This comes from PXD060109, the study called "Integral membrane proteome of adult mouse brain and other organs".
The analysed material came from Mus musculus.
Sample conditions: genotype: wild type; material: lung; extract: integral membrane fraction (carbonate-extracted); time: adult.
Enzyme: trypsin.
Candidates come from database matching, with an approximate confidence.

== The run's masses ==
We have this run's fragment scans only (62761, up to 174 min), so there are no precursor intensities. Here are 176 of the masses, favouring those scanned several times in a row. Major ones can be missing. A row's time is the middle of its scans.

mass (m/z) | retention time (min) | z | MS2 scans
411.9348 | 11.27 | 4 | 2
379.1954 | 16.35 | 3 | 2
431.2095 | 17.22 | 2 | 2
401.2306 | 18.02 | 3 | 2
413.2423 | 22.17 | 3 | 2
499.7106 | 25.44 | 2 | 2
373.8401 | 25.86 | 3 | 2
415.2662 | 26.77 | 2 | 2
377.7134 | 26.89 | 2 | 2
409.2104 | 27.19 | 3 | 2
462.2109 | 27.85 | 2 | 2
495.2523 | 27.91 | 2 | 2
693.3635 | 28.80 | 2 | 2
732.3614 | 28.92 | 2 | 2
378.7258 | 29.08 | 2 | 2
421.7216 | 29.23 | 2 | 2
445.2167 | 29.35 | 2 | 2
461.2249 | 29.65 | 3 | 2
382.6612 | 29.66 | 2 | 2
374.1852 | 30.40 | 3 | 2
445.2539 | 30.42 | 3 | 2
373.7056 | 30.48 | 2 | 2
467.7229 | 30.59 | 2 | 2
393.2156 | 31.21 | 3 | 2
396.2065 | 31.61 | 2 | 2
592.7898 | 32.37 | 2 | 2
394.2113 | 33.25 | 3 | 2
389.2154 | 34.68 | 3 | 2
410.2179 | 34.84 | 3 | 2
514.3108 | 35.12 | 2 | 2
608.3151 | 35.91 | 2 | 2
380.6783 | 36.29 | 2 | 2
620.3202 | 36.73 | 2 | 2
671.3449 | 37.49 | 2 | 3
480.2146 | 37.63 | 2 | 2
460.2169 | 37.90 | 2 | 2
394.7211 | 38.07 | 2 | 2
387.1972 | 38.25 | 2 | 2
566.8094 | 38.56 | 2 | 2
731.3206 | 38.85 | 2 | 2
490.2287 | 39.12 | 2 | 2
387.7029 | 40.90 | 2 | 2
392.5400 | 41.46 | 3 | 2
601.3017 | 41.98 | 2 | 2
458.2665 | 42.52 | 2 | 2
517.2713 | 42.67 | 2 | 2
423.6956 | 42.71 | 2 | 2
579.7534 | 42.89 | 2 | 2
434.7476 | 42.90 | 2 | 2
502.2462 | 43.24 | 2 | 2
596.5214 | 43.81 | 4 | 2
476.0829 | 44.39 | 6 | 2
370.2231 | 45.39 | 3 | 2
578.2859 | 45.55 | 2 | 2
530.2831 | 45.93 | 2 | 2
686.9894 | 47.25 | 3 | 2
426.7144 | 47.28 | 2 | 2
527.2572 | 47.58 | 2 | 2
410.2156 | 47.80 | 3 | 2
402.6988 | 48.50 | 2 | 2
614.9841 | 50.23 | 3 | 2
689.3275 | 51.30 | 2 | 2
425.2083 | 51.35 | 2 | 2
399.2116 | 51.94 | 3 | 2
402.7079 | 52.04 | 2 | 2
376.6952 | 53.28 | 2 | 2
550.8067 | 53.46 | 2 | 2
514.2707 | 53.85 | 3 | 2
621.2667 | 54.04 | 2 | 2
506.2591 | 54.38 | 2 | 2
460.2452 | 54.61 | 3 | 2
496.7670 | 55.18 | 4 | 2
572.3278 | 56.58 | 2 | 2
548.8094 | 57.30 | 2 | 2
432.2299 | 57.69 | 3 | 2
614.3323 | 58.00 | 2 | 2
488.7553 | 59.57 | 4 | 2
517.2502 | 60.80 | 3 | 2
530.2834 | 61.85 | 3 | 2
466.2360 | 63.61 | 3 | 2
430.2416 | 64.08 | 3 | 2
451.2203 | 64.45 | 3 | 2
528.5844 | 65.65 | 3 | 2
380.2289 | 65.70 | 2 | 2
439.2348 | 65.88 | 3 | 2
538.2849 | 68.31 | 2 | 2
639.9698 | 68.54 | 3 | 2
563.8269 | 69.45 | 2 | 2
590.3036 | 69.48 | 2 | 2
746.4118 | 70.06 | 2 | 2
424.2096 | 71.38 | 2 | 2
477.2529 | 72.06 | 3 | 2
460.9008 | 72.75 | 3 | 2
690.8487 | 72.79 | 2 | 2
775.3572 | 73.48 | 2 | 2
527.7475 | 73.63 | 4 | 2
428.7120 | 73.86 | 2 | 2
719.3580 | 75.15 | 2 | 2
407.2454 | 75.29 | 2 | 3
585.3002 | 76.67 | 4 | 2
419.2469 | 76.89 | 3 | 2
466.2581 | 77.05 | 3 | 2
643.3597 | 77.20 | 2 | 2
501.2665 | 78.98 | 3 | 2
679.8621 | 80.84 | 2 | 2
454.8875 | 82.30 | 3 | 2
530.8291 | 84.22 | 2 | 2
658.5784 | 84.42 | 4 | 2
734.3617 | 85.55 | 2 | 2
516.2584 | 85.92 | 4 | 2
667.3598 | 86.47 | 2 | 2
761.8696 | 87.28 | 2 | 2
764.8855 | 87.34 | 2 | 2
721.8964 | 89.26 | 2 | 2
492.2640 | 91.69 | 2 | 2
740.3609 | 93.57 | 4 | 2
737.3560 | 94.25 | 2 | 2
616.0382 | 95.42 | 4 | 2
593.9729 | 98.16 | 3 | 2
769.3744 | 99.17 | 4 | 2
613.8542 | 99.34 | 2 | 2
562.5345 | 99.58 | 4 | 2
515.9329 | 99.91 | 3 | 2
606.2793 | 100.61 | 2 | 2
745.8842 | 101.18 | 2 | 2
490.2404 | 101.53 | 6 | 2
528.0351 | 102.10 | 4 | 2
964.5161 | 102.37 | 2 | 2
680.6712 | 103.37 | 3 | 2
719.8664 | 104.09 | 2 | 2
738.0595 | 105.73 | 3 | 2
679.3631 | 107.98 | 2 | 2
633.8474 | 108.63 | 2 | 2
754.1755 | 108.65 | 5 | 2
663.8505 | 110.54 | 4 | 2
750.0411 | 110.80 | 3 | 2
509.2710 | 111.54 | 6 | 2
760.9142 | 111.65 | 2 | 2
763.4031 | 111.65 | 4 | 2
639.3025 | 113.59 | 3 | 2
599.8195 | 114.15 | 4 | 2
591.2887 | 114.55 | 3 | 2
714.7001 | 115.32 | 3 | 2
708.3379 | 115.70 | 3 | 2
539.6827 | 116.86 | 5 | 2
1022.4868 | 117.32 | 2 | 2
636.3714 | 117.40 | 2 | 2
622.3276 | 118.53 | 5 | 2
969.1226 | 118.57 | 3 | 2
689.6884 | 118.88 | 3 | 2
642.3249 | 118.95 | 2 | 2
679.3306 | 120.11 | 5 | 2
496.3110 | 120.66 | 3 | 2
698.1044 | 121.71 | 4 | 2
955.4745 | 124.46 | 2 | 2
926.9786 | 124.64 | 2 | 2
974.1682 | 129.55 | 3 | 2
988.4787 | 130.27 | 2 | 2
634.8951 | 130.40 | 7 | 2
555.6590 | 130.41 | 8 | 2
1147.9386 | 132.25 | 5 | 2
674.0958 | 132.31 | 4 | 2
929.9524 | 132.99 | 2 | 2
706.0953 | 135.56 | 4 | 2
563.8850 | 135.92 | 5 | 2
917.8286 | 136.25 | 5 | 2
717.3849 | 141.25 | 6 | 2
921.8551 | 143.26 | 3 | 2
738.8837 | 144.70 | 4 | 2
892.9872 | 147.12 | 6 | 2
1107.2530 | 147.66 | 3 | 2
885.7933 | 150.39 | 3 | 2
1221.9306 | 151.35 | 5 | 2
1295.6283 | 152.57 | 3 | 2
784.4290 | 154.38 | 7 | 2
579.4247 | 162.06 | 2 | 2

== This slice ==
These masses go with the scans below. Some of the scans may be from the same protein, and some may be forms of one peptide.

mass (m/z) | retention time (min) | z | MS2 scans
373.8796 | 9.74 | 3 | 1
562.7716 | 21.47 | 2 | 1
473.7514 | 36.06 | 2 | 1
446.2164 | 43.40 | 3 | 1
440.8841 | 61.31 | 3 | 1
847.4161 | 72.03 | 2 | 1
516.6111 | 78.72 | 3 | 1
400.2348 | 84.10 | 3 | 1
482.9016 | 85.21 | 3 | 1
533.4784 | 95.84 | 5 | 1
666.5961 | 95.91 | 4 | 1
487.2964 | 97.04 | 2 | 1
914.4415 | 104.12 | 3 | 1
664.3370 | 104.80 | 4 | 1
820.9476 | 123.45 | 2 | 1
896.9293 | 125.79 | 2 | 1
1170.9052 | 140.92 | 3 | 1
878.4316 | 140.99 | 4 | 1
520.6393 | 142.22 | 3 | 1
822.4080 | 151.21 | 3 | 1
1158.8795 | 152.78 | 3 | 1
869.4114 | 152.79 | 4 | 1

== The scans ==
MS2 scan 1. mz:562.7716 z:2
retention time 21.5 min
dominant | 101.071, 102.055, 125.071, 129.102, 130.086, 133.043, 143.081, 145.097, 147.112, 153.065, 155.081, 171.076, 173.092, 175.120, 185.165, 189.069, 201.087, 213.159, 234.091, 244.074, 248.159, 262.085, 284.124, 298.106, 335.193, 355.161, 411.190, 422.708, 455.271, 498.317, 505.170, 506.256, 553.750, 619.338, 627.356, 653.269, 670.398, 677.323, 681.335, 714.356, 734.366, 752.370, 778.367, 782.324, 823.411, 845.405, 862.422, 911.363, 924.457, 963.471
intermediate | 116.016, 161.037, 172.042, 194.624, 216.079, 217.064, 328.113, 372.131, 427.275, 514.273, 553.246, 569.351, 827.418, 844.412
Identified fragments: y1 +K = 147.112 | y2 +C[Trioxidation] = 298.106 | y3 +I = 411.190 | y5 +NR = 681.335 | y6 +A = 752.370 | y7 +A = 823.411 | y8 +T = 924.457 | b2 +AE = 201.087 | b7 = 714.356 | y1-H2O = 129.102 | y1-NH3 = 130.086 | b3-H2O = 284.124 | b4-H2O = 355.161 | a2 = 173.092 | internal-ANRI = 455.271 | immonium E = 102.055
Peptide: AETAANRIC[Trioxidation]K, 90%

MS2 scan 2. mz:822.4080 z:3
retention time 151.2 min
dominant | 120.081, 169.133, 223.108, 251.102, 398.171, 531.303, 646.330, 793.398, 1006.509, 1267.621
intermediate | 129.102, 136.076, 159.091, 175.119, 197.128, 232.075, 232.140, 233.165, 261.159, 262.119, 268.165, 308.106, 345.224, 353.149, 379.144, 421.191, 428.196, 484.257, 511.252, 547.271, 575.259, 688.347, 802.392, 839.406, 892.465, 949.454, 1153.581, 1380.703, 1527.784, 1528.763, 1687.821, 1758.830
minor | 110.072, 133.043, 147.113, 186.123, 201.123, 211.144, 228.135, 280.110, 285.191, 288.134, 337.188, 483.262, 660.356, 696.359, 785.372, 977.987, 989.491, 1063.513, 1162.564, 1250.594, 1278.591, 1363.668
Identified fragments: y1 +R = 175.119 | y2 +G = 232.140 | y3 +L = 345.224 | y4 +W = 531.303 | y5 +D = 646.330 | y6 +F = 793.398 | y7 +V = 892.465 | y8 +N = 1006.509 | y9 +F = 1153.581 | y10 +N = 1267.621 | y11 +L = 1380.703 | y12 +F = 1527.784 | y14 +AC[Carbamidomethyl] = 1758.830 | y16²⁺ +PV = 977.987 | b2 +SY = 251.102 | b3 +F = 398.171 | b4 +I = 511.252 | y8-NH3 = 989.491 | y10-NH3 = 1250.594 | y11-NH3 = 1363.668 | a2 = 223.108 | a4 = 483.262 | internal-PV-CO = 169.133 | internal-PV = 197.128 | internal-IP = 211.144 | internal-LN = 228.135 | internal-AC[Carbamidomethyl] = 232.075 | internal-FI-CO = 233.165 | internal-FI = 261.159 | internal-NF = 262.119 | internal-PVA = 268.165 | internal-C[Carbamidomethyl]F-CO = 280.110 | internal-C[Carbamidomethyl]F = 308.106 | internal-AC[Carbamidomethyl]F = 379.144 | internal-C[Carbamidomethyl]FL = 421.191 | internal-PVAC[Carbamidomethyl] = 428.196 | internal-PVAC[Carbamidomethyl]FL = 688.347 | immonium F = 120.081 | immonium C(cam) = 133.043 | immonium Y = 136.076 | immonium W = 159.091
Peptide: SYFIPVAC[Carbamidomethyl]FLNFNVFDWLGR, 99%

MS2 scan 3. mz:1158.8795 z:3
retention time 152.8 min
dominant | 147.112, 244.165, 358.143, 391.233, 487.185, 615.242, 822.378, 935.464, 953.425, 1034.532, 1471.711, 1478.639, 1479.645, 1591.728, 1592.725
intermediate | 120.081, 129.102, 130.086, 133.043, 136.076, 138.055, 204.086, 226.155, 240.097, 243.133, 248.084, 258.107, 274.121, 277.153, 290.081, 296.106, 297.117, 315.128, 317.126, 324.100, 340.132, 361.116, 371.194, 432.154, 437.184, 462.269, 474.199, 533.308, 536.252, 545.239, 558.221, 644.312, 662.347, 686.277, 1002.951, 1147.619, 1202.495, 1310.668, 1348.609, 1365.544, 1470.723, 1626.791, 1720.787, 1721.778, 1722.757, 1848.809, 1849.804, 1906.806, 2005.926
Identified fragments: y1 +K = 147.112 | y2 +P = 244.165 | y3 +F = 391.233 | y4 +A = 462.269 | y5 +A = 533.308 | y6 +E = 662.347 | y7 +C[Carbamidomethyl] = 822.378 | y8 +L = 935.464 | y9 +V = 1034.532 | y10 +L = 1147.619 | y11 +Y = 1310.668 | y12 +C[Carbamidomethyl] = 1470.723 | y14 +GV = 1626.791 | b3 +C[Pyro-carbamidomethyl]TL = 358.143 | b4 +E = 487.185 | b5 +A = 558.221 | b6 +G = 615.242 | b7 +A = 686.277 | b11 = 1202.495 | b12 +Y = 1365.544 | b13 +I = 1478.639 | b14 +I = 1591.728 | b15 +E = 1720.787 | b16 +Q = 1848.809 | b17²⁺ +G = 953.425 | b18²⁺ +V = 1002.951 | y1-H2O = 129.102 | y1-NH3 = 130.086 | y2-H2O = 226.155 | b3-H2O = 340.132 | internal-EQ-H2O = 240.097 | internal-LE = 243.133 | internal-EQ = 258.107 | internal-LC[Carbamidomethyl] = 274.121 | internal-YI = 277.153 | internal-C[Carbamidomethyl]E = 290.081 | internal-C[Carbamidomethyl]Y-CO = 296.106 | internal-EQG-H2O = 297.117 | internal-EQG = 315.128 | internal-GVC[Carbamidomethyl] = 317.126 | internal-C[Carbamidomethyl]Y = 324.100 | internal-C[Carbamidomethyl]EA = 361.116 | internal-IEQ = 371.194 | internal-C[Carbamidomethyl]EAA = 432.154 | internal-C[Carbamidomethyl]YL = 437.184 | internal-LC[Carbamidomethyl]EA = 474.199 | internal-VC[Carbamidomethyl]YL = 536.252 | immonium F = 120.081 | immonium C(cam) = 133.043 | immonium Y = 136.076 | b13+i = 1479.645 | b14+i = 1592.725 | b15+i = 1721.778 | b16+i = 1849.804
Peptide: C[Pyro-carbamidomethyl]TLEAGAMTFHYIIEQGVC[Carbamidomethyl]YLVLC[Carbamidomethyl]EAAFPK, 70%

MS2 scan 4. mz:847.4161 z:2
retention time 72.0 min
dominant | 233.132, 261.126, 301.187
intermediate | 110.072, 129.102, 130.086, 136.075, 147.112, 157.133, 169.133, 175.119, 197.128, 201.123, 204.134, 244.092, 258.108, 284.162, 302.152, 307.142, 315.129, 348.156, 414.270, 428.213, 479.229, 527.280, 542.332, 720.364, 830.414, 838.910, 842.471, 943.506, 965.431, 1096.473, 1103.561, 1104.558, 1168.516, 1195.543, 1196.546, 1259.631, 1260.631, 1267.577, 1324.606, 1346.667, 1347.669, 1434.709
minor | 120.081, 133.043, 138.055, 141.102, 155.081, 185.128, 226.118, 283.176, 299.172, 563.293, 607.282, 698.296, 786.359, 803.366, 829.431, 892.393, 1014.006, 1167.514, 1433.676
Identified fragments: y1 +K = 147.112 | y2 +G = 204.134 | y3 +P = 301.187 | y4 +L = 414.270 | y5 +Q = 542.332 | y8 +SNV = 842.471 | y10 +C[Carbamidomethyl]T = 1103.561 | y12 +GV = 1259.631 | y13 +S = 1346.667 | b2 +M[Oxidation]L = 261.126 | b3 +S = 348.156 | y1-H2O = 129.102 | y1-NH3 = 130.086 | y3-H2O = 283.176 | y3-NH3 = 284.162 | b2-CH4SO = 197.128 | b6-CH4SO = 527.280 | a2 = 233.132 | p-NH3²⁺ = 838.910 | internal-PG = 155.081 | internal-LS = 201.123 | immonium C(cam) = 133.043 | y10+i = 1104.558 | y12+i = 1260.631 | y13+i = 1347.669
Peptide: M[Oxidation]LSSGVC[Carbamidomethyl]TSNVQLPGK, 99%
Probable co-eluting peptide: ALNEAC[Carbamidomethyl]ESVIQTAC[Carbamidomethyl]K, charge 2, m/z 847.40; its peaks: b2 = 185.128 | b3 = 299.172 | y2 = 307.142 | b4 = 428.213 | y4 = 479.229 | y5 = 607.282 | y6 = 720.364 | y10 = 1195.543

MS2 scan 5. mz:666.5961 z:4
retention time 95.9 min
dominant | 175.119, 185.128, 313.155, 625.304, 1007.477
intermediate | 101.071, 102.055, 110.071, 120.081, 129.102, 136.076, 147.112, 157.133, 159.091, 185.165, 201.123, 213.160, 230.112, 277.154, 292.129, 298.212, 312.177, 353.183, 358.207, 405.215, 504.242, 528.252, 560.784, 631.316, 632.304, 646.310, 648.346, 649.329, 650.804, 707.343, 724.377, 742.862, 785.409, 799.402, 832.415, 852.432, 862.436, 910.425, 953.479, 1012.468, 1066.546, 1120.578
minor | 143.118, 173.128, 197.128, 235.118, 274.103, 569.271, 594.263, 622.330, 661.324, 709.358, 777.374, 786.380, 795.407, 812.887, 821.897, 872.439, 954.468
Identified fragments: y1 +R = 175.119 | y2 +H = 312.177 | y4 +SE = 528.252 | y5 +P = 625.304 | y5²⁺ = 313.155 | y6 +V = 724.377 | y7 +A = 795.407 | y8 +G = 852.432 | y9 +T = 953.479 | b2 +AL = 185.128 | b3 +I = 298.212 | b12²⁺ = 661.324 | b13²⁺ +Y = 742.862 | b14²⁺ +I = 799.402 | y6-NH3 = 707.343 | a2 = 157.133 | internal-VP = 197.128 | internal-TGA = 230.112 | internal-PH = 235.118 | internal-SEG = 274.103 | internal-LY = 277.154 | immonium E = 102.055 | immonium H = 110.071 | immonium Y = 136.076
Peptide: ALIPHC[Carbamidomethyl]SEGKDLYILTGAVPSEHR, 99%

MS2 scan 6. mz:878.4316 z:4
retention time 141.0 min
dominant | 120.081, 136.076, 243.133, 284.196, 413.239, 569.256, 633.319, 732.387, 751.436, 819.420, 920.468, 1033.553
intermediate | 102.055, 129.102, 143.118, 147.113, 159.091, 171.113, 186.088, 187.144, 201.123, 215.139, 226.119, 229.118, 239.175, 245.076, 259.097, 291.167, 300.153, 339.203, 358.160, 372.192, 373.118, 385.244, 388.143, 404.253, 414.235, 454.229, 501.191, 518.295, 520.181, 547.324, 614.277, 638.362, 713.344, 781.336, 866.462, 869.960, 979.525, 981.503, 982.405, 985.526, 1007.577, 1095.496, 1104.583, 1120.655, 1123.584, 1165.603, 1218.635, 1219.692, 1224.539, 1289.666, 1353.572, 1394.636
Identified fragments: y1 +K = 147.113 | y3 +GS = 291.167 | y4 +L = 404.253 | y5 +N = 518.295 | y6 +D = 633.319 | y7 +V = 732.387 | y8 +S = 819.420 | y9 +T = 920.468 | y10 +L = 1033.553 | y11 +A = 1104.583 | y12 +N = 1218.635 | y13 +A = 1289.666 | b2 +GL = 171.113 | b3 +L = 284.196 | b4 +E = 413.239 | b7 +PQI = 751.436 | b8 +D = 866.462 | b13 = 1394.636 | y1-H2O = 129.102 | a2 = 143.118 | a4 = 385.244 | internal-AN = 186.088 | internal-LT-CO = 187.144 | internal-ID-CO = 201.123 | internal-LT = 215.139 | internal-PQ = 226.119 | internal-ID = 229.118 | internal-LE = 243.133 | internal-DE = 245.076 | internal-PQI = 339.203 | internal-EEV = 358.160 | internal-PQID = 454.229 | internal-PQIDD = 569.256 | immonium E = 102.055
Peptide: GLLEPQIDDPDSNLEEVIDEANALTSVDNLGSK, 99%

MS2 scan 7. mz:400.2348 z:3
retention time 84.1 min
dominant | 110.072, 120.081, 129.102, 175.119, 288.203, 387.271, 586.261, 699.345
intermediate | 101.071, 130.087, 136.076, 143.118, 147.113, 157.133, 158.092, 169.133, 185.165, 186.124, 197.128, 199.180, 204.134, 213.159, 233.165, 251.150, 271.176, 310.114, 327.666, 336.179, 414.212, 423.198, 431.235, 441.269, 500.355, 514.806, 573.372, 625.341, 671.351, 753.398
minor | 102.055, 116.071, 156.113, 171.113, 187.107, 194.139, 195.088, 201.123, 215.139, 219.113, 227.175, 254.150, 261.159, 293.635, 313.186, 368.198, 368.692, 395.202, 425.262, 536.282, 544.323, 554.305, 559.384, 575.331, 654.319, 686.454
Identified fragments: y1 +R = 175.119 | y2 +I = 288.203 | y3 +V = 387.271 | y3²⁺ = 194.139 | y4 +I = 500.355 | b3 +YLH = 414.212 | b5 +GD = 586.261 | b5²⁺ = 293.635 | b6 +L = 699.345 | y1-NH3 = 158.092 | y2-NH3 = 271.176 | a6 = 671.351 | internal-IV-CO = 185.165 | internal-HG = 195.088 | internal-LI-CO = 199.180 | internal-IV = 213.159 | internal-LI = 227.175 | internal-LH = 251.150 | internal-HGD = 310.114 | internal-LHGD = 423.198 | internal-DLIV = 441.269 | immonium H = 110.072 | immonium Y = 136.076
Peptide: YLHGDLIVIR, 98%

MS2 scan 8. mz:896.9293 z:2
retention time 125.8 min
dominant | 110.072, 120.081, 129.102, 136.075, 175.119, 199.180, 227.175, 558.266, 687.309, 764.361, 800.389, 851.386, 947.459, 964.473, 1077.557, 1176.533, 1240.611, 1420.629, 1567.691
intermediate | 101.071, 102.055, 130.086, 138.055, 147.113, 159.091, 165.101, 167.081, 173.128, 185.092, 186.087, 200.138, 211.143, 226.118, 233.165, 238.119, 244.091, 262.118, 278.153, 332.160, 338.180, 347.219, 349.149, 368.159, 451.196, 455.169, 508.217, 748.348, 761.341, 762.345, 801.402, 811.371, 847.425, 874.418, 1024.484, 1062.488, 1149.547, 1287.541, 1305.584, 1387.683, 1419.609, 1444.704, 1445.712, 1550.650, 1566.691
Identified fragments: y1 +R = 175.119 | y2 +Y = 338.180 | y4 +GY = 558.266 | y5 +E = 687.309 | y6 +I = 800.389 | y7 +F = 947.459 | y8 +D = 1062.488 | y9 +N = 1176.533 | y10 +E = 1305.584 | y11 +N = 1419.609 | y12 +F = 1566.691 | b2 +LI = 227.175 | a2 = 199.180 | internal-NE = 244.091 | internal-FN = 262.118 | immonium E = 102.055 | immonium F = 120.081 | immonium Y = 136.075 | y12+i = 1567.691
Peptide: LIFNENDFIEGYYR, 99%

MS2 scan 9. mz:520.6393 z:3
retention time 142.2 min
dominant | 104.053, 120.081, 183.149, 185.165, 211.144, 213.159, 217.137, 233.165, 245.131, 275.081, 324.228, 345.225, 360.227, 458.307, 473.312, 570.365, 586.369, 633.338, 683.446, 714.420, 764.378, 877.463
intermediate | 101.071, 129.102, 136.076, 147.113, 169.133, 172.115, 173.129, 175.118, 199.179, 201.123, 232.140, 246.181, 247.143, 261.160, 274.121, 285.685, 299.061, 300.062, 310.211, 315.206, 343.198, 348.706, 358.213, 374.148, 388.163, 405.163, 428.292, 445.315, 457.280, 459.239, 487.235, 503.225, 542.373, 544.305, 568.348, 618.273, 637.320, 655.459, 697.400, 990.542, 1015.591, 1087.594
Identified fragments: y1 +K = 147.113 | y2 +V = 246.181 | y5 +LC[Carbamidomethyl]N = 633.338 | y6 +M = 764.378 | y7 +L = 877.463 | y8 +L = 990.542 | y9 +P = 1087.594 | y9²⁺ = 544.305 | b2 +IV = 213.159 | b3 +F = 360.227 | b4 +I = 473.312 | b5 +P = 570.365 | b6 +L = 683.446 | y1-H2O = 129.102 | y3-NH3 = 343.198 | y4-NH3 = 503.225 | a2 = 185.165 | a4 = 445.315 | a5 = 542.373 | internal-IP-CO = 183.149 | internal-IP = 211.144 | internal-LM-CO = 217.137 | internal-FI-CO = 233.165 | internal-LM = 245.131 | internal-VF = 247.143 | internal-FI = 261.160 | internal-LC[Carbamidomethyl] = 274.121 | internal-C[Carbamidomethyl]N = 275.081 | internal-IPL = 324.228 | internal-FIP = 358.213 | internal-C[Carbamidomethyl]NV = 374.148 | internal-LC[Carbamidomethyl]N = 388.163 | internal-MLC[Carbamidomethyl] = 405.163 | internal-VFIP = 457.280 | internal-LC[Carbamidomethyl]NV = 487.235 | internal-PLLML = 568.348 | immonium M = 104.053 | immonium F = 120.081
Peptide: IVFIPLLMLC[Carbamidomethyl]NVK, 99%

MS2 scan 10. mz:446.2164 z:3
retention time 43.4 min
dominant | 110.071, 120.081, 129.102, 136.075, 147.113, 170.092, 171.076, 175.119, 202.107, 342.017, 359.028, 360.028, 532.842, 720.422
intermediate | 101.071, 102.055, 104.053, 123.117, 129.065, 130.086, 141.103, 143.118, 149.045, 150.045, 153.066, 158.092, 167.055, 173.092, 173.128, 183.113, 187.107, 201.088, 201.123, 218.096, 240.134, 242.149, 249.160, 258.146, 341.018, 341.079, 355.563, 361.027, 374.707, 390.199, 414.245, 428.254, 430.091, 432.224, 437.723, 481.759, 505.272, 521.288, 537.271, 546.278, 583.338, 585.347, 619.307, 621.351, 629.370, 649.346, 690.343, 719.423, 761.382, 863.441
Identified fragments: y1 +R = 175.119 | y4 +AM[Oxidation]K = 521.288 | y5 +Q = 649.346 | y6²⁺ +V = 374.707 | y7 +D = 863.441 | y7²⁺ = 432.224 | y8²⁺ +V = 481.759 | y9²⁺ +E = 546.278 | y1-NH3 = 158.092 | y5-CH4SO = 585.347 | y9-H2O²⁺ = 537.271 | a2 = 218.096 | immonium Q = 101.071 | immonium E = 102.055 | immonium M = 104.053
Peptide: NMEVDVQAM[Oxidation]KR, 90%

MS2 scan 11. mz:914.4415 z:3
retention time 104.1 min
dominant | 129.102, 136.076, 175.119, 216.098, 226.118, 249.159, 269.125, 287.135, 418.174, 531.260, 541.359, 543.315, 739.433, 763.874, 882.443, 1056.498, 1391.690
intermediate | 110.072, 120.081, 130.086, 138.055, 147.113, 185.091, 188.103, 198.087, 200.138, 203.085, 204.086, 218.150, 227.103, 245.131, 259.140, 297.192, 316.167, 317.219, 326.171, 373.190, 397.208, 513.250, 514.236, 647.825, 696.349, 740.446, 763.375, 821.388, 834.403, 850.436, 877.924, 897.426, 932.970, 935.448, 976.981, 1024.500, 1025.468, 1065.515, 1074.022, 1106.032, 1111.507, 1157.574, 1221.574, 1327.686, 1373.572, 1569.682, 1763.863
Identified fragments: y1 +K = 147.113 | y2 +A = 218.150 | y3 +V = 317.219 | y5 +PE = 543.315 | y7 +PV = 739.433 | y11 = 1157.574 | y12²⁺ +H = 647.825 | y13 +P = 1391.690 | y13²⁺ = 696.349 | y16 +PQF = 1763.863 | y16²⁺ = 882.443 | y17²⁺ +T = 932.970 | y19²⁺ +C[Carbamidomethyl]S = 1056.498 | y20²⁺ +V = 1106.032 | b2 +NT = 216.098 | b3 +A = 287.135 | b4 +M = 418.174 | b5 +L = 531.260 | b15²⁺ = 821.388 | y1-H2O = 129.102 | y1-NH3 = 130.086 | y2-H2O = 200.138 | y19-CH4SO²⁺ = 1024.500 | b2-H2O = 198.087 | b3-H2O = 269.125 | b5-H2O = 513.250 | b5-NH3 = 514.236 | a2 = 188.103 | a3 = 259.140 | internal-AM = 203.085 | internal-PQ = 226.118 | internal-PE = 227.103 | internal-ML = 245.131 | internal-AML = 316.167 | internal-VPE = 326.171 | internal-LVC[Carbamidomethyl] = 373.190 | internal-PEVA = 397.208 | immonium H = 110.072 | immonium F = 120.081
Peptide: NTAMLVC[Carbamidomethyl]STPQFPHGVM[Oxidation]DPVPEVAK, 99%

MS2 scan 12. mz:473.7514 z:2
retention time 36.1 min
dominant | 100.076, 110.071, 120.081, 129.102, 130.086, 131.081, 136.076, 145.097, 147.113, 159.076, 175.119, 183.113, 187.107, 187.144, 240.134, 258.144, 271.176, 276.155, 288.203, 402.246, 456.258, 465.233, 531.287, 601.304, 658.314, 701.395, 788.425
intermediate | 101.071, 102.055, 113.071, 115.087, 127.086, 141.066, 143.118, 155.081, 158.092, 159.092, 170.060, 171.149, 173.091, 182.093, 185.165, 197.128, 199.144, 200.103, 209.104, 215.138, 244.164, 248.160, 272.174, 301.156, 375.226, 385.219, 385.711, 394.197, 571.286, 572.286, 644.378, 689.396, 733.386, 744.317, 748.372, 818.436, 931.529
Identified fragments: y1 +R = 175.119 | y3 +QV = 402.246 | y4 +E = 531.287 | y5 +L = 644.378 | y6 +G = 701.395 | y7 +S = 788.425 | b2 +AS = 159.076 | y1-NH3 = 158.092 | y3-NH3 = 385.219 | y7-H2O²⁺ = 385.711 | b2-H2O = 141.066 | a2 = 131.081 | p-NH3²⁺ = 465.233 | internal-SGL-H2O = 240.134 | internal-SGL = 258.144 | immonium Q = 101.071 | immonium E = 102.055
Peptide: ASSGLEQVR, 99%

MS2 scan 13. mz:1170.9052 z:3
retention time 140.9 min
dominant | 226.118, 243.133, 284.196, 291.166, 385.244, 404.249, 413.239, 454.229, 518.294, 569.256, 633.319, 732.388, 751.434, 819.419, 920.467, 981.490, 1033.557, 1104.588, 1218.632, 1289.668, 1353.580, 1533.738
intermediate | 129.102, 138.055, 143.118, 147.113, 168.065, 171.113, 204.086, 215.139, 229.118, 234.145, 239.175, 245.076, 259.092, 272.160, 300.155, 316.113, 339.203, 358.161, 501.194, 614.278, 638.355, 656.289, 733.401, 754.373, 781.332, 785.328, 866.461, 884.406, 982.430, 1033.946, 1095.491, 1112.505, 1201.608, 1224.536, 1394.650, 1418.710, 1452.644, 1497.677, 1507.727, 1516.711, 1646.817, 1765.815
The same neutral mass as scan 6, in a different charge state and at about the same time. Shared peaks include that scan's y6, y7, y8, y9, y10, y11, y12 and y13.
Identified fragments: y1 +K = 147.113 | y2 +S = 234.145 | y3 +G = 291.166 | y4 +L = 404.249 | y5 +N = 518.294 | y6 +D = 633.319 | y7 +V = 732.388 | y8 +S = 819.419 | y9 +T = 920.467 | y10 +L = 1033.557 | y11 +A = 1104.588 | y12 +N = 1218.632 | y13 +A = 1289.668 | y14 +E = 1418.710 | y15 +D = 1533.738 | y16 +I = 1646.817 | b2 +GL = 171.113 | b3 +L = 284.196 | b4 +E = 413.239 | b6 +PQ = 638.355 | b7 +I = 751.434 | b8 +D = 866.461 | b9 +D = 981.490 | b13 = 1394.650 | b14 +L = 1507.727 | b16 +EE = 1765.815 | y1-H2O = 129.102 | y12-NH3 = 1201.608 | y15-NH3 = 1516.711 | a2 = 143.118 | a4 = 385.244 | internal-LT = 215.139 | internal-PQ = 226.118 | internal-ID = 229.118 | internal-LE = 243.133 | internal-DE = 245.076 | internal-EE = 259.092 | internal-DEA = 316.113 | internal-PQI = 339.203 | internal-EEV = 358.161 | internal-PQID = 454.229 | internal-PQIDD = 569.256 | internal-PDSNLE = 656.289
Peptide: GLLEPQIDDPDSNLEEVIDEANALTSVDNLGSK, 99%

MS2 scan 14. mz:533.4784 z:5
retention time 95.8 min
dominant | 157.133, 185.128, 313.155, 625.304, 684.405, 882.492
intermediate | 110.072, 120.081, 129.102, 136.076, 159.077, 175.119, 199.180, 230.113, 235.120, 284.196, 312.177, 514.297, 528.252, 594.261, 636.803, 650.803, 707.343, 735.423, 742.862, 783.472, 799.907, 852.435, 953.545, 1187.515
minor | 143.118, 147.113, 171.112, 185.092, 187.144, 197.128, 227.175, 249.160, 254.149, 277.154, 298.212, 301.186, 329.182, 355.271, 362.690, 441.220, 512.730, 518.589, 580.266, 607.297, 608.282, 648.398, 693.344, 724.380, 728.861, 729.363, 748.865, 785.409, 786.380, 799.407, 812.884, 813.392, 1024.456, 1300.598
The same neutral mass as scan 5, at another charge and at about the same time. Recurring here: scan 5's b14²⁺, y1, y2, y4, y5, y5²⁺, y6 and y8.
Identified fragments: y1 +R = 175.119 | y2 +H = 312.177 | y3 +E = 441.220 | y4 +S = 528.252 | y5 +P = 625.304 | y5²⁺ = 313.155 | y6 +V = 724.380 | y6²⁺ = 362.690 | y8 +GA = 852.435 | b2 +AL = 185.128 | b3 +I = 298.212 | b13²⁺ = 742.862 | b14²⁺ +I = 799.407 | y5-H2O = 607.297 | y5-NH3 = 608.282 | y6-NH3 = 707.343 | a2 = 157.133 | internal-TG = 159.077 | internal-PS = 185.092 | internal-VP = 197.128 | internal-LI-CO = 199.180 | internal-LI = 227.175 | internal-TGA = 230.113 | internal-PH = 235.120 | internal-LY-CO = 249.160 | internal-LY = 277.154 | internal-TGAV = 329.182 | immonium H = 110.072 | immonium Y = 136.076 | b14²⁺+i = 799.907
Peptide: ALIPHC[Carbamidomethyl]SEGKDLYILTGAVPSEHR, 90%
Probable co-eluting peptide: IGIVGLPNVGK, charge 2, m/z 533.83; its peaks: y1 = 147.113 | b2 = 171.112 | b3 = 284.196 | y5 = 514.297 | y7 = 684.405 | y8 = 783.472

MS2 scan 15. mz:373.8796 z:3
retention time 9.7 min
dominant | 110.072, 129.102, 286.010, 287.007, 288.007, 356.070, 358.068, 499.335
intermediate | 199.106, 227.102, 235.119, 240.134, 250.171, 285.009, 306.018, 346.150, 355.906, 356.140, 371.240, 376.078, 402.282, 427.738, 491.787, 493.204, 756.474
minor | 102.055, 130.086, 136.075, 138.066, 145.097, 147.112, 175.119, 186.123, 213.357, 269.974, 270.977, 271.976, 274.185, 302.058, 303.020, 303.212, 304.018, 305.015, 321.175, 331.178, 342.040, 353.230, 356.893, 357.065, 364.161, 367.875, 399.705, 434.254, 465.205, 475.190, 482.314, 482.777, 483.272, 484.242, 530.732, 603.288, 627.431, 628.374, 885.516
Identified fragments: y1 +K = 147.112 | y2 +R = 303.212 | y3 +V = 402.282 | y4 +P = 499.335 | y4²⁺ = 250.171 | y5 +K = 627.431 | y6 +E = 756.474 | y7 +E = 885.516 | y8²⁺ +P = 491.787 | b2 +HP = 235.119 | b3 +E = 364.161 | b4 +E = 493.204 | y1-H2O = 129.102 | y1-NH3 = 130.086 | y7-H2O²⁺ = 434.254 | y8-H2O²⁺ = 482.777 | y8-NH3²⁺ = 483.272 | b3-H2O = 346.150 | b4-H2O = 475.190 | b5-H2O = 603.288 | p-H2O³⁺ = 367.875 | internal-PVR = 353.230 | internal-PEEK = 484.242 | immonium E = 102.055 | immonium H = 110.072
Peptide: HPEEKPVRK, 99%

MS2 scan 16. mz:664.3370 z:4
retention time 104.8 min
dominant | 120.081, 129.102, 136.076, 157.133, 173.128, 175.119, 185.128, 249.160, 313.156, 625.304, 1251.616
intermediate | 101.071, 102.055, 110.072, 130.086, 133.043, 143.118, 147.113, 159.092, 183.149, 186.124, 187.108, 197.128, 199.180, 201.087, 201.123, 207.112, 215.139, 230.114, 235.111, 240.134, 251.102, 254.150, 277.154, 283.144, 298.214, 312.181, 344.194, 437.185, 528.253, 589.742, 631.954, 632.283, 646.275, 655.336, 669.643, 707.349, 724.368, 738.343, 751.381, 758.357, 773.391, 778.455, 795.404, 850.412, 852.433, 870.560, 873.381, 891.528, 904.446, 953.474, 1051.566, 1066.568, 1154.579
Against scan 5, this peptide measures about 9.04 Da lighter. Shared peaks include scan 5's y2, y4, y5, y5²⁺, y6, y7, y8 and y9. Shifted by that mass, divided by the ion's charge: scan 5's b13²⁺ to 738.343.
Identified fragments: y1 +R = 175.119 | y2 +H = 312.181 | y4 +SE = 528.253 | y5 +P = 625.304 | y5²⁺ = 313.156 | y6 +V = 724.368 | y7 +A = 795.404 | y8 +G = 852.433 | y9 +T = 953.474 | y10 +L = 1066.568 | b2 +AL = 185.128 | b3 +I = 298.214 | b13²⁺ = 738.343 | y6-NH3 = 707.349 | a2 = 157.133 | internal-GK = 186.124 | internal-VP = 197.128 | internal-LT = 215.139 | internal-TGA = 230.114 | internal-LY-CO = 249.160 | internal-LY = 277.154 | immonium E = 102.055 | immonium H = 110.072 | immonium Y = 136.076
Peptide: ALIPHC[Trioxidation]SEGKDLYILTGAVPSEHR, 75%

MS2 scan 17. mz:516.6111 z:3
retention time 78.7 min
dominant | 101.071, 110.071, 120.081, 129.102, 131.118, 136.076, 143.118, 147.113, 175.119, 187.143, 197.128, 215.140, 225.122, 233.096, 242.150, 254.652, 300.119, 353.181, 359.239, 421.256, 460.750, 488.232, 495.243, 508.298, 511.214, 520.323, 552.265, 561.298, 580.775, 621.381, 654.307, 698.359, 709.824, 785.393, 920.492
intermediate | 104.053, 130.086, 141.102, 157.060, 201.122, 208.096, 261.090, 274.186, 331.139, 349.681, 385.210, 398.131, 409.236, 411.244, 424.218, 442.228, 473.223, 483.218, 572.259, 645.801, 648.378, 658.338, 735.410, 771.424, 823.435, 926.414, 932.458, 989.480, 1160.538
Identified fragments: y1 +R = 175.119 | y2 +V = 274.186 | y3 +F = 421.256 | y4 +V = 520.323 | y5 +Q = 648.378 | y6 +S = 735.410 | b4 = 442.228 | b2-H2O = 225.122 | b3-H2O = 353.181 | b4-H2O = 424.218 | a2 = 215.140 | immonium Q = 101.071 | immonium F = 120.081
Peptide: EIQAVTGNSQVFVR, 99%
Probable co-eluting peptide: IQFGNGFSHSDALR, charge 3, m/z 516.92; its peaks: b2 = 242.150 | y3 = 359.239 | y5 = 561.298 | y6 = 698.359 | y7 = 785.393 | y8 = 932.458 | y9 = 989.480 | y11 = 1160.538

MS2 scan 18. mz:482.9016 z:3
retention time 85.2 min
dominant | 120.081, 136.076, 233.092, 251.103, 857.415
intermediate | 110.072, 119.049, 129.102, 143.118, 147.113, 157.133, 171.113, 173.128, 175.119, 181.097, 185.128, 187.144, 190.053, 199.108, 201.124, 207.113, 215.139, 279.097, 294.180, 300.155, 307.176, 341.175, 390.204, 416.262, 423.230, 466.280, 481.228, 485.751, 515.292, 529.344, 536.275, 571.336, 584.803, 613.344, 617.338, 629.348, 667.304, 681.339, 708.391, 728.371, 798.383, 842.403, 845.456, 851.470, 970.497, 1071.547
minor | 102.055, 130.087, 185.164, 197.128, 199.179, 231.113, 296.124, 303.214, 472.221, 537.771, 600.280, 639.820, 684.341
Identified fragments: y1 +K = 147.113 | y2 +R = 303.214 | y3 +Y = 466.280 | y4 +F = 613.344 | y4²⁺ = 307.176 | y5 +D = 728.371 | y6 +E = 857.415 | y7 +I = 970.497 | y7²⁺ = 485.751 | y8 +T = 1071.547 | y8²⁺ = 536.275 | y9²⁺ +P = 584.803 | y9³⁺ = 390.204 | b2 +YD = 279.097 | y1-H2O = 129.102 | y1-NH3 = 130.087 | a2 = 251.103 | internal-PT-CO = 171.113 | internal-PT-H2O = 181.097 | internal-TI-CO = 187.144 | internal-TI-H2O = 197.128 | internal-PT = 199.108 | internal-TI = 215.139 | immonium E = 102.055 | immonium F = 120.081 | immonium Y = 136.076
Peptide: YDPTIEDFYRK, 99%

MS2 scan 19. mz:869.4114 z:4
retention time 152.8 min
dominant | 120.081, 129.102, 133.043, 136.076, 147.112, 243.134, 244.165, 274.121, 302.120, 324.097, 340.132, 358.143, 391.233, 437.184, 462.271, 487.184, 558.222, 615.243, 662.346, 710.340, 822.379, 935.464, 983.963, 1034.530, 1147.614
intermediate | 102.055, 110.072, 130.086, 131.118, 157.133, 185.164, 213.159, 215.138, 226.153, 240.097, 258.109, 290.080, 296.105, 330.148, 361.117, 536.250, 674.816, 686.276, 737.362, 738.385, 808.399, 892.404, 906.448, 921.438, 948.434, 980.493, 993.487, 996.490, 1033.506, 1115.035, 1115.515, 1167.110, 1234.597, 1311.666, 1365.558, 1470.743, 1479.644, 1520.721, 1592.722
Identified fragments: y1 +K = 147.112 | y2 +P = 244.165 | y3 +F = 391.233 | y4 +A = 462.271 | y6 +EA = 662.346 | y7 +C[Carbamidomethyl] = 822.379 | y8 +L = 935.464 | y9 +V = 1034.530 | y10 +L = 1147.614 | y28⁴⁺ = 808.399 | b3 +C[Pyro-carbamidomethyl]TL = 358.143 | b4 +E = 487.184 | b5 +A = 558.222 | b6 +G = 615.243 | b7 +A = 686.276 | b12 = 1365.558 | y1-H2O = 129.102 | y1-NH3 = 130.086 | y2-H2O = 226.153 | b3-H2O = 340.132 | a3 = 330.148 | internal-LV-CO = 185.164 | internal-LV = 213.159 | internal-TL = 215.138 | internal-EQ-H2O = 240.097 | internal-LE = 243.134 | internal-EQ = 258.109 | internal-LC[Carbamidomethyl] = 274.121 | internal-C[Carbamidomethyl]E = 290.080 | internal-C[Carbamidomethyl]EA = 361.117 | internal-C[Carbamidomethyl]YL = 437.184 | internal-VC[Carbamidomethyl]YL = 536.250 | immonium E = 102.055 | immonium H = 110.072 | immonium F = 120.081 | immonium C(cam) = 133.043 | immonium Y = 136.076
Peptide: C[Pyro-carbamidomethyl]TLEAGAMTFHYIIEQGVC[Carbamidomethyl]YLVLC[Carbamidomethyl]EAAFPK, 70%

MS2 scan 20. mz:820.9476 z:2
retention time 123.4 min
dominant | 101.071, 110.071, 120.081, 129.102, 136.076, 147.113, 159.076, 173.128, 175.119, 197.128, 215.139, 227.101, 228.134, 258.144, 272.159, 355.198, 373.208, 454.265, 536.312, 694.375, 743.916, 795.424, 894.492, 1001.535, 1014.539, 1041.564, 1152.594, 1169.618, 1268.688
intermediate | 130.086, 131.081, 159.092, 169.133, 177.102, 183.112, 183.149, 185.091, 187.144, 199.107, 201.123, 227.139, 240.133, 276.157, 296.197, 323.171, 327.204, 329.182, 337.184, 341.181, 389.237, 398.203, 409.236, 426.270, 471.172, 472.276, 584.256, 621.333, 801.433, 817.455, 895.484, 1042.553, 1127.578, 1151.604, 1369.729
Identified fragments: y1 +K = 147.113 | y2 +E = 276.157 | y3 +I = 389.237 | y4 +F = 536.312 | y6 +GT = 694.375 | y7 +T = 795.424 | y8 +V = 894.492 | y9 +F = 1041.564 | y10 +Q = 1169.618 | y11 +V = 1268.688 | y12 +T = 1369.729 | b2 +SA = 159.076 | b3 +L = 272.159 | b4 +T = 373.208 | b5 +V = 472.276 | y1-H2O = 129.102 | y1-NH3 = 130.086 | y2-H2O = 258.144 | y10-H2O = 1151.604 | y10-NH3 = 1152.594 | b4-H2O = 355.198 | b5-H2O = 454.265 | a2 = 131.081 | internal-TV-CO = 173.128 | internal-TV-H2O = 183.112 | internal-LT-CO = 187.144 | internal-LT-H2O = 197.128 | internal-TV = 201.123 | internal-LT = 215.139 | internal-VQ = 228.134 | internal-TVQ = 329.182 | immonium Q = 101.071 | immonium F = 120.081
Peptide: SALTVQFVTGTFIEK, 99%

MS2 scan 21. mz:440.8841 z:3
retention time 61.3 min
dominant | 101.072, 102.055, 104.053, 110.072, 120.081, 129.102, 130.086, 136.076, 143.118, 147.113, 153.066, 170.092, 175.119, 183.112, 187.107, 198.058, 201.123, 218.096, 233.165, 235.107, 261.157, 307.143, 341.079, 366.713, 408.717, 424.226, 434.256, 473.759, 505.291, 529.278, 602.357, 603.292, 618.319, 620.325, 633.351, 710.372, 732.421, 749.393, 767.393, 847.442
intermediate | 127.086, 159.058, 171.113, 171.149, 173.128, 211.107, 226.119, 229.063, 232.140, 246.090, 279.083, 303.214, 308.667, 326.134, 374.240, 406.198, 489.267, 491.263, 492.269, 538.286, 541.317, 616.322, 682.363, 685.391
Against scan 10, this peptide measures about 16.00 Da lighter. Shared peaks include scan 10's y1. Shifted by that mass, divided by the ion's charge: scan 10's y4 to 505.291, y5 to 633.351, y6²⁺ to 366.713, y7 to 847.442, y7²⁺ to 424.226.
Identified fragments: y1 +R = 175.119 | y2 +K = 303.214 | y3 +M = 434.256 | y4 +A = 505.291 | y5 +Q = 633.351 | y6 +V = 732.421 | y6²⁺ = 366.713 | y7 +D = 847.442 | y7²⁺ = 424.226 | y8²⁺ +V = 473.759 | y9²⁺ +E = 538.286 | b2 +NM = 246.090 | y5-NH3 = 616.322 | y5-NH3²⁺ = 308.667 | y9-H2O²⁺ = 529.278 | b2-NH3 = 229.063 | a2 = 218.096 | immonium Q = 101.072 | immonium E = 102.055 | immonium M = 104.053
Peptide: NMEVDVQAMKR, 99%

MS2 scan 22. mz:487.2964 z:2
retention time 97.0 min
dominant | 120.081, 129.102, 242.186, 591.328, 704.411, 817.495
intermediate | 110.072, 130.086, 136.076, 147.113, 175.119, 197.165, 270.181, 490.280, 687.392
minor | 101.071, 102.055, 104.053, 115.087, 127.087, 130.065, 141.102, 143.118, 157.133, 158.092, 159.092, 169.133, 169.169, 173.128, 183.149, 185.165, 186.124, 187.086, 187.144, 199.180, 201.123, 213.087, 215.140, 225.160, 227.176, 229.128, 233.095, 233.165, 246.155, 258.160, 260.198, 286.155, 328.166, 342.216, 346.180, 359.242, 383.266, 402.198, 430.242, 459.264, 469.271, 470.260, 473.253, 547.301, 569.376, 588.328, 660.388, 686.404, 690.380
Identified fragments: y1 +R = 175.119 | y2 +A = 246.155 | y3 +I = 359.242 | y4 +M = 490.280 | y5 +T = 591.328 | y6 +L = 704.411 | y7 +L = 817.495 | b2 +[Carbamidomethyl]-VL = 270.181 | b3 +L = 383.266 | y1-NH3 = 158.092 | y2-NH3 = 229.128 | y3-NH3 = 342.216 | y4-NH3 = 473.253 | y6-H2O = 686.404 | y6-NH3 = 687.392 | a1 = 129.102 | a2 = 242.186 | internal-LT-CO = 187.144 | internal-LL-CO = 199.180 | internal-LT = 215.140 | internal-LL = 227.176 | internal-TM = 233.095 | internal-LTM-H2O = 328.166 | internal-LTM = 346.180 | internal-LLTM = 459.264 | immonium M = 104.053
Peptide: [Carbamidomethyl]-VLLTMIAR, 85%

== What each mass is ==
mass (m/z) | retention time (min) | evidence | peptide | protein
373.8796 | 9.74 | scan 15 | HPEEKPVRK | Csgalnact2 (or a close relative)
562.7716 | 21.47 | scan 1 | AETAANRIC[Trioxidation]K | Actn4 (or a close relative)
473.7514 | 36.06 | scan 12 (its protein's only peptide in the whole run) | ASSGLEQVR | Tmem234 (rests on one peptide)
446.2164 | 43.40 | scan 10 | NMEVDVQAM[Oxidation]KR | Sgpl1
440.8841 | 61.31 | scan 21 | NMEVDVQAMKR | Sgpl1
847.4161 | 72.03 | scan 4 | M[Oxidation]LSSGVC[Carbamidomethyl]TSNVQLPGK | Rdh11
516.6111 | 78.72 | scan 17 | EIQAVTGNSQVFVR | Rdh11
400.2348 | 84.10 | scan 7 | YLHGDLIVIR | Csgalnact2
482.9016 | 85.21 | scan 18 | YDPTIEDFYRK | Rap2a (or a close relative)
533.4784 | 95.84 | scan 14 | ALIPHC[Carbamidomethyl]SEGKDLYILTGAVPSEHR | Endod1
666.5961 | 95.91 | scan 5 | ALIPHC[Carbamidomethyl]SEGKDLYILTGAVPSEHR | Endod1
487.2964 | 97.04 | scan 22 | [Carbamidomethyl]-VLLTMIAR | Sec22b
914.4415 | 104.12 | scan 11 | NTAMLVC[Carbamidomethyl]STPQFPHGVM[Oxidation]DPVPEVAK | Sgpl1
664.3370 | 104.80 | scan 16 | ALIPHC[Trioxidation]SEGKDLYILTGAVPSEHR (uncertain) | Endod1, if the peptide is right
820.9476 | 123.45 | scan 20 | SALTVQFVTGTFIEK | Rap2a (or a close relative)
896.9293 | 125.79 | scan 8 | LIFNENDFIEGYYR | Csgalnact2
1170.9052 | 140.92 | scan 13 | GLLEPQIDDPDSNLEEVIDEANALTSVDNLGSK | Endod1
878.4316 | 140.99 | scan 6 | GLLEPQIDDPDSNLEEVIDEANALTSVDNLGSK | Endod1
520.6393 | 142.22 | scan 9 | IVFIPLLMLC[Carbamidomethyl]NVK | Slc29a1
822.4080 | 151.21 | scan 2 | SYFIPVAC[Carbamidomethyl]FLNFNVFDWLGR | Slc29a1
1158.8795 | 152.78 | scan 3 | C[Pyro-carbamidomethyl]TLEAGAMTFHYIIEQGVC[Carbamidomethyl]YLVLC[Carbamidomethyl]EAAFPK (uncertain) | Sec22b, if the peptide is right
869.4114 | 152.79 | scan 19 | C[Pyro-carbamidomethyl]TLEAGAMTFHYIIEQGVC[Carbamidomethyl]YLVLC[Carbamidomethyl]EAAFPK (uncertain) | Sec22b, if the peptide is right

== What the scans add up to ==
- Scans 2 and 9: 2 peptides of Equilibrative nucleoside transporter 1 (Slc29a1, Q9JIM1). These scans cover residues 326-345 and 369-381 of its 460 residues.
- Scans 4 and 17: 2 peptides of Retinol dehydrogenase 11 (Rdh11, Q9QYF1). These scans cover residues 24-39 and 81-94 of its 316 residues.
- Scans 5, 6, 13 and 14: 2 peptides of Endonuclease domain-containing 1 protein (Endod1, Q8C522). These scans cover residues 95-127 and 185-208 of its 501 residues. Scan 16 may belong here too.
- Scans 7, 8 and 15: 3 peptides of Chondroitin sulfate N-acetylgalactosaminyltransferase 2 (Csgalnact2, Q8C1F4). These scans cover residues 166-174, 211-224 and 466-475 of its 542 residues. 1 of the peptides could also come from a close relative.
- Scans 10, 11 and 21: 2 peptides of Sphingosine-1-phosphate lyase 1 (Sgpl1, Q8R0X7). These scans cover residues 264-274 and 279-303 of its 568 residues.
- Scans 18 and 20: 2 peptides of Ras-related protein Rap-2a (Rap2a, Q80ZJ1). These scans cover residues 17-42 of its 183 residues. Each could also come from a close relative.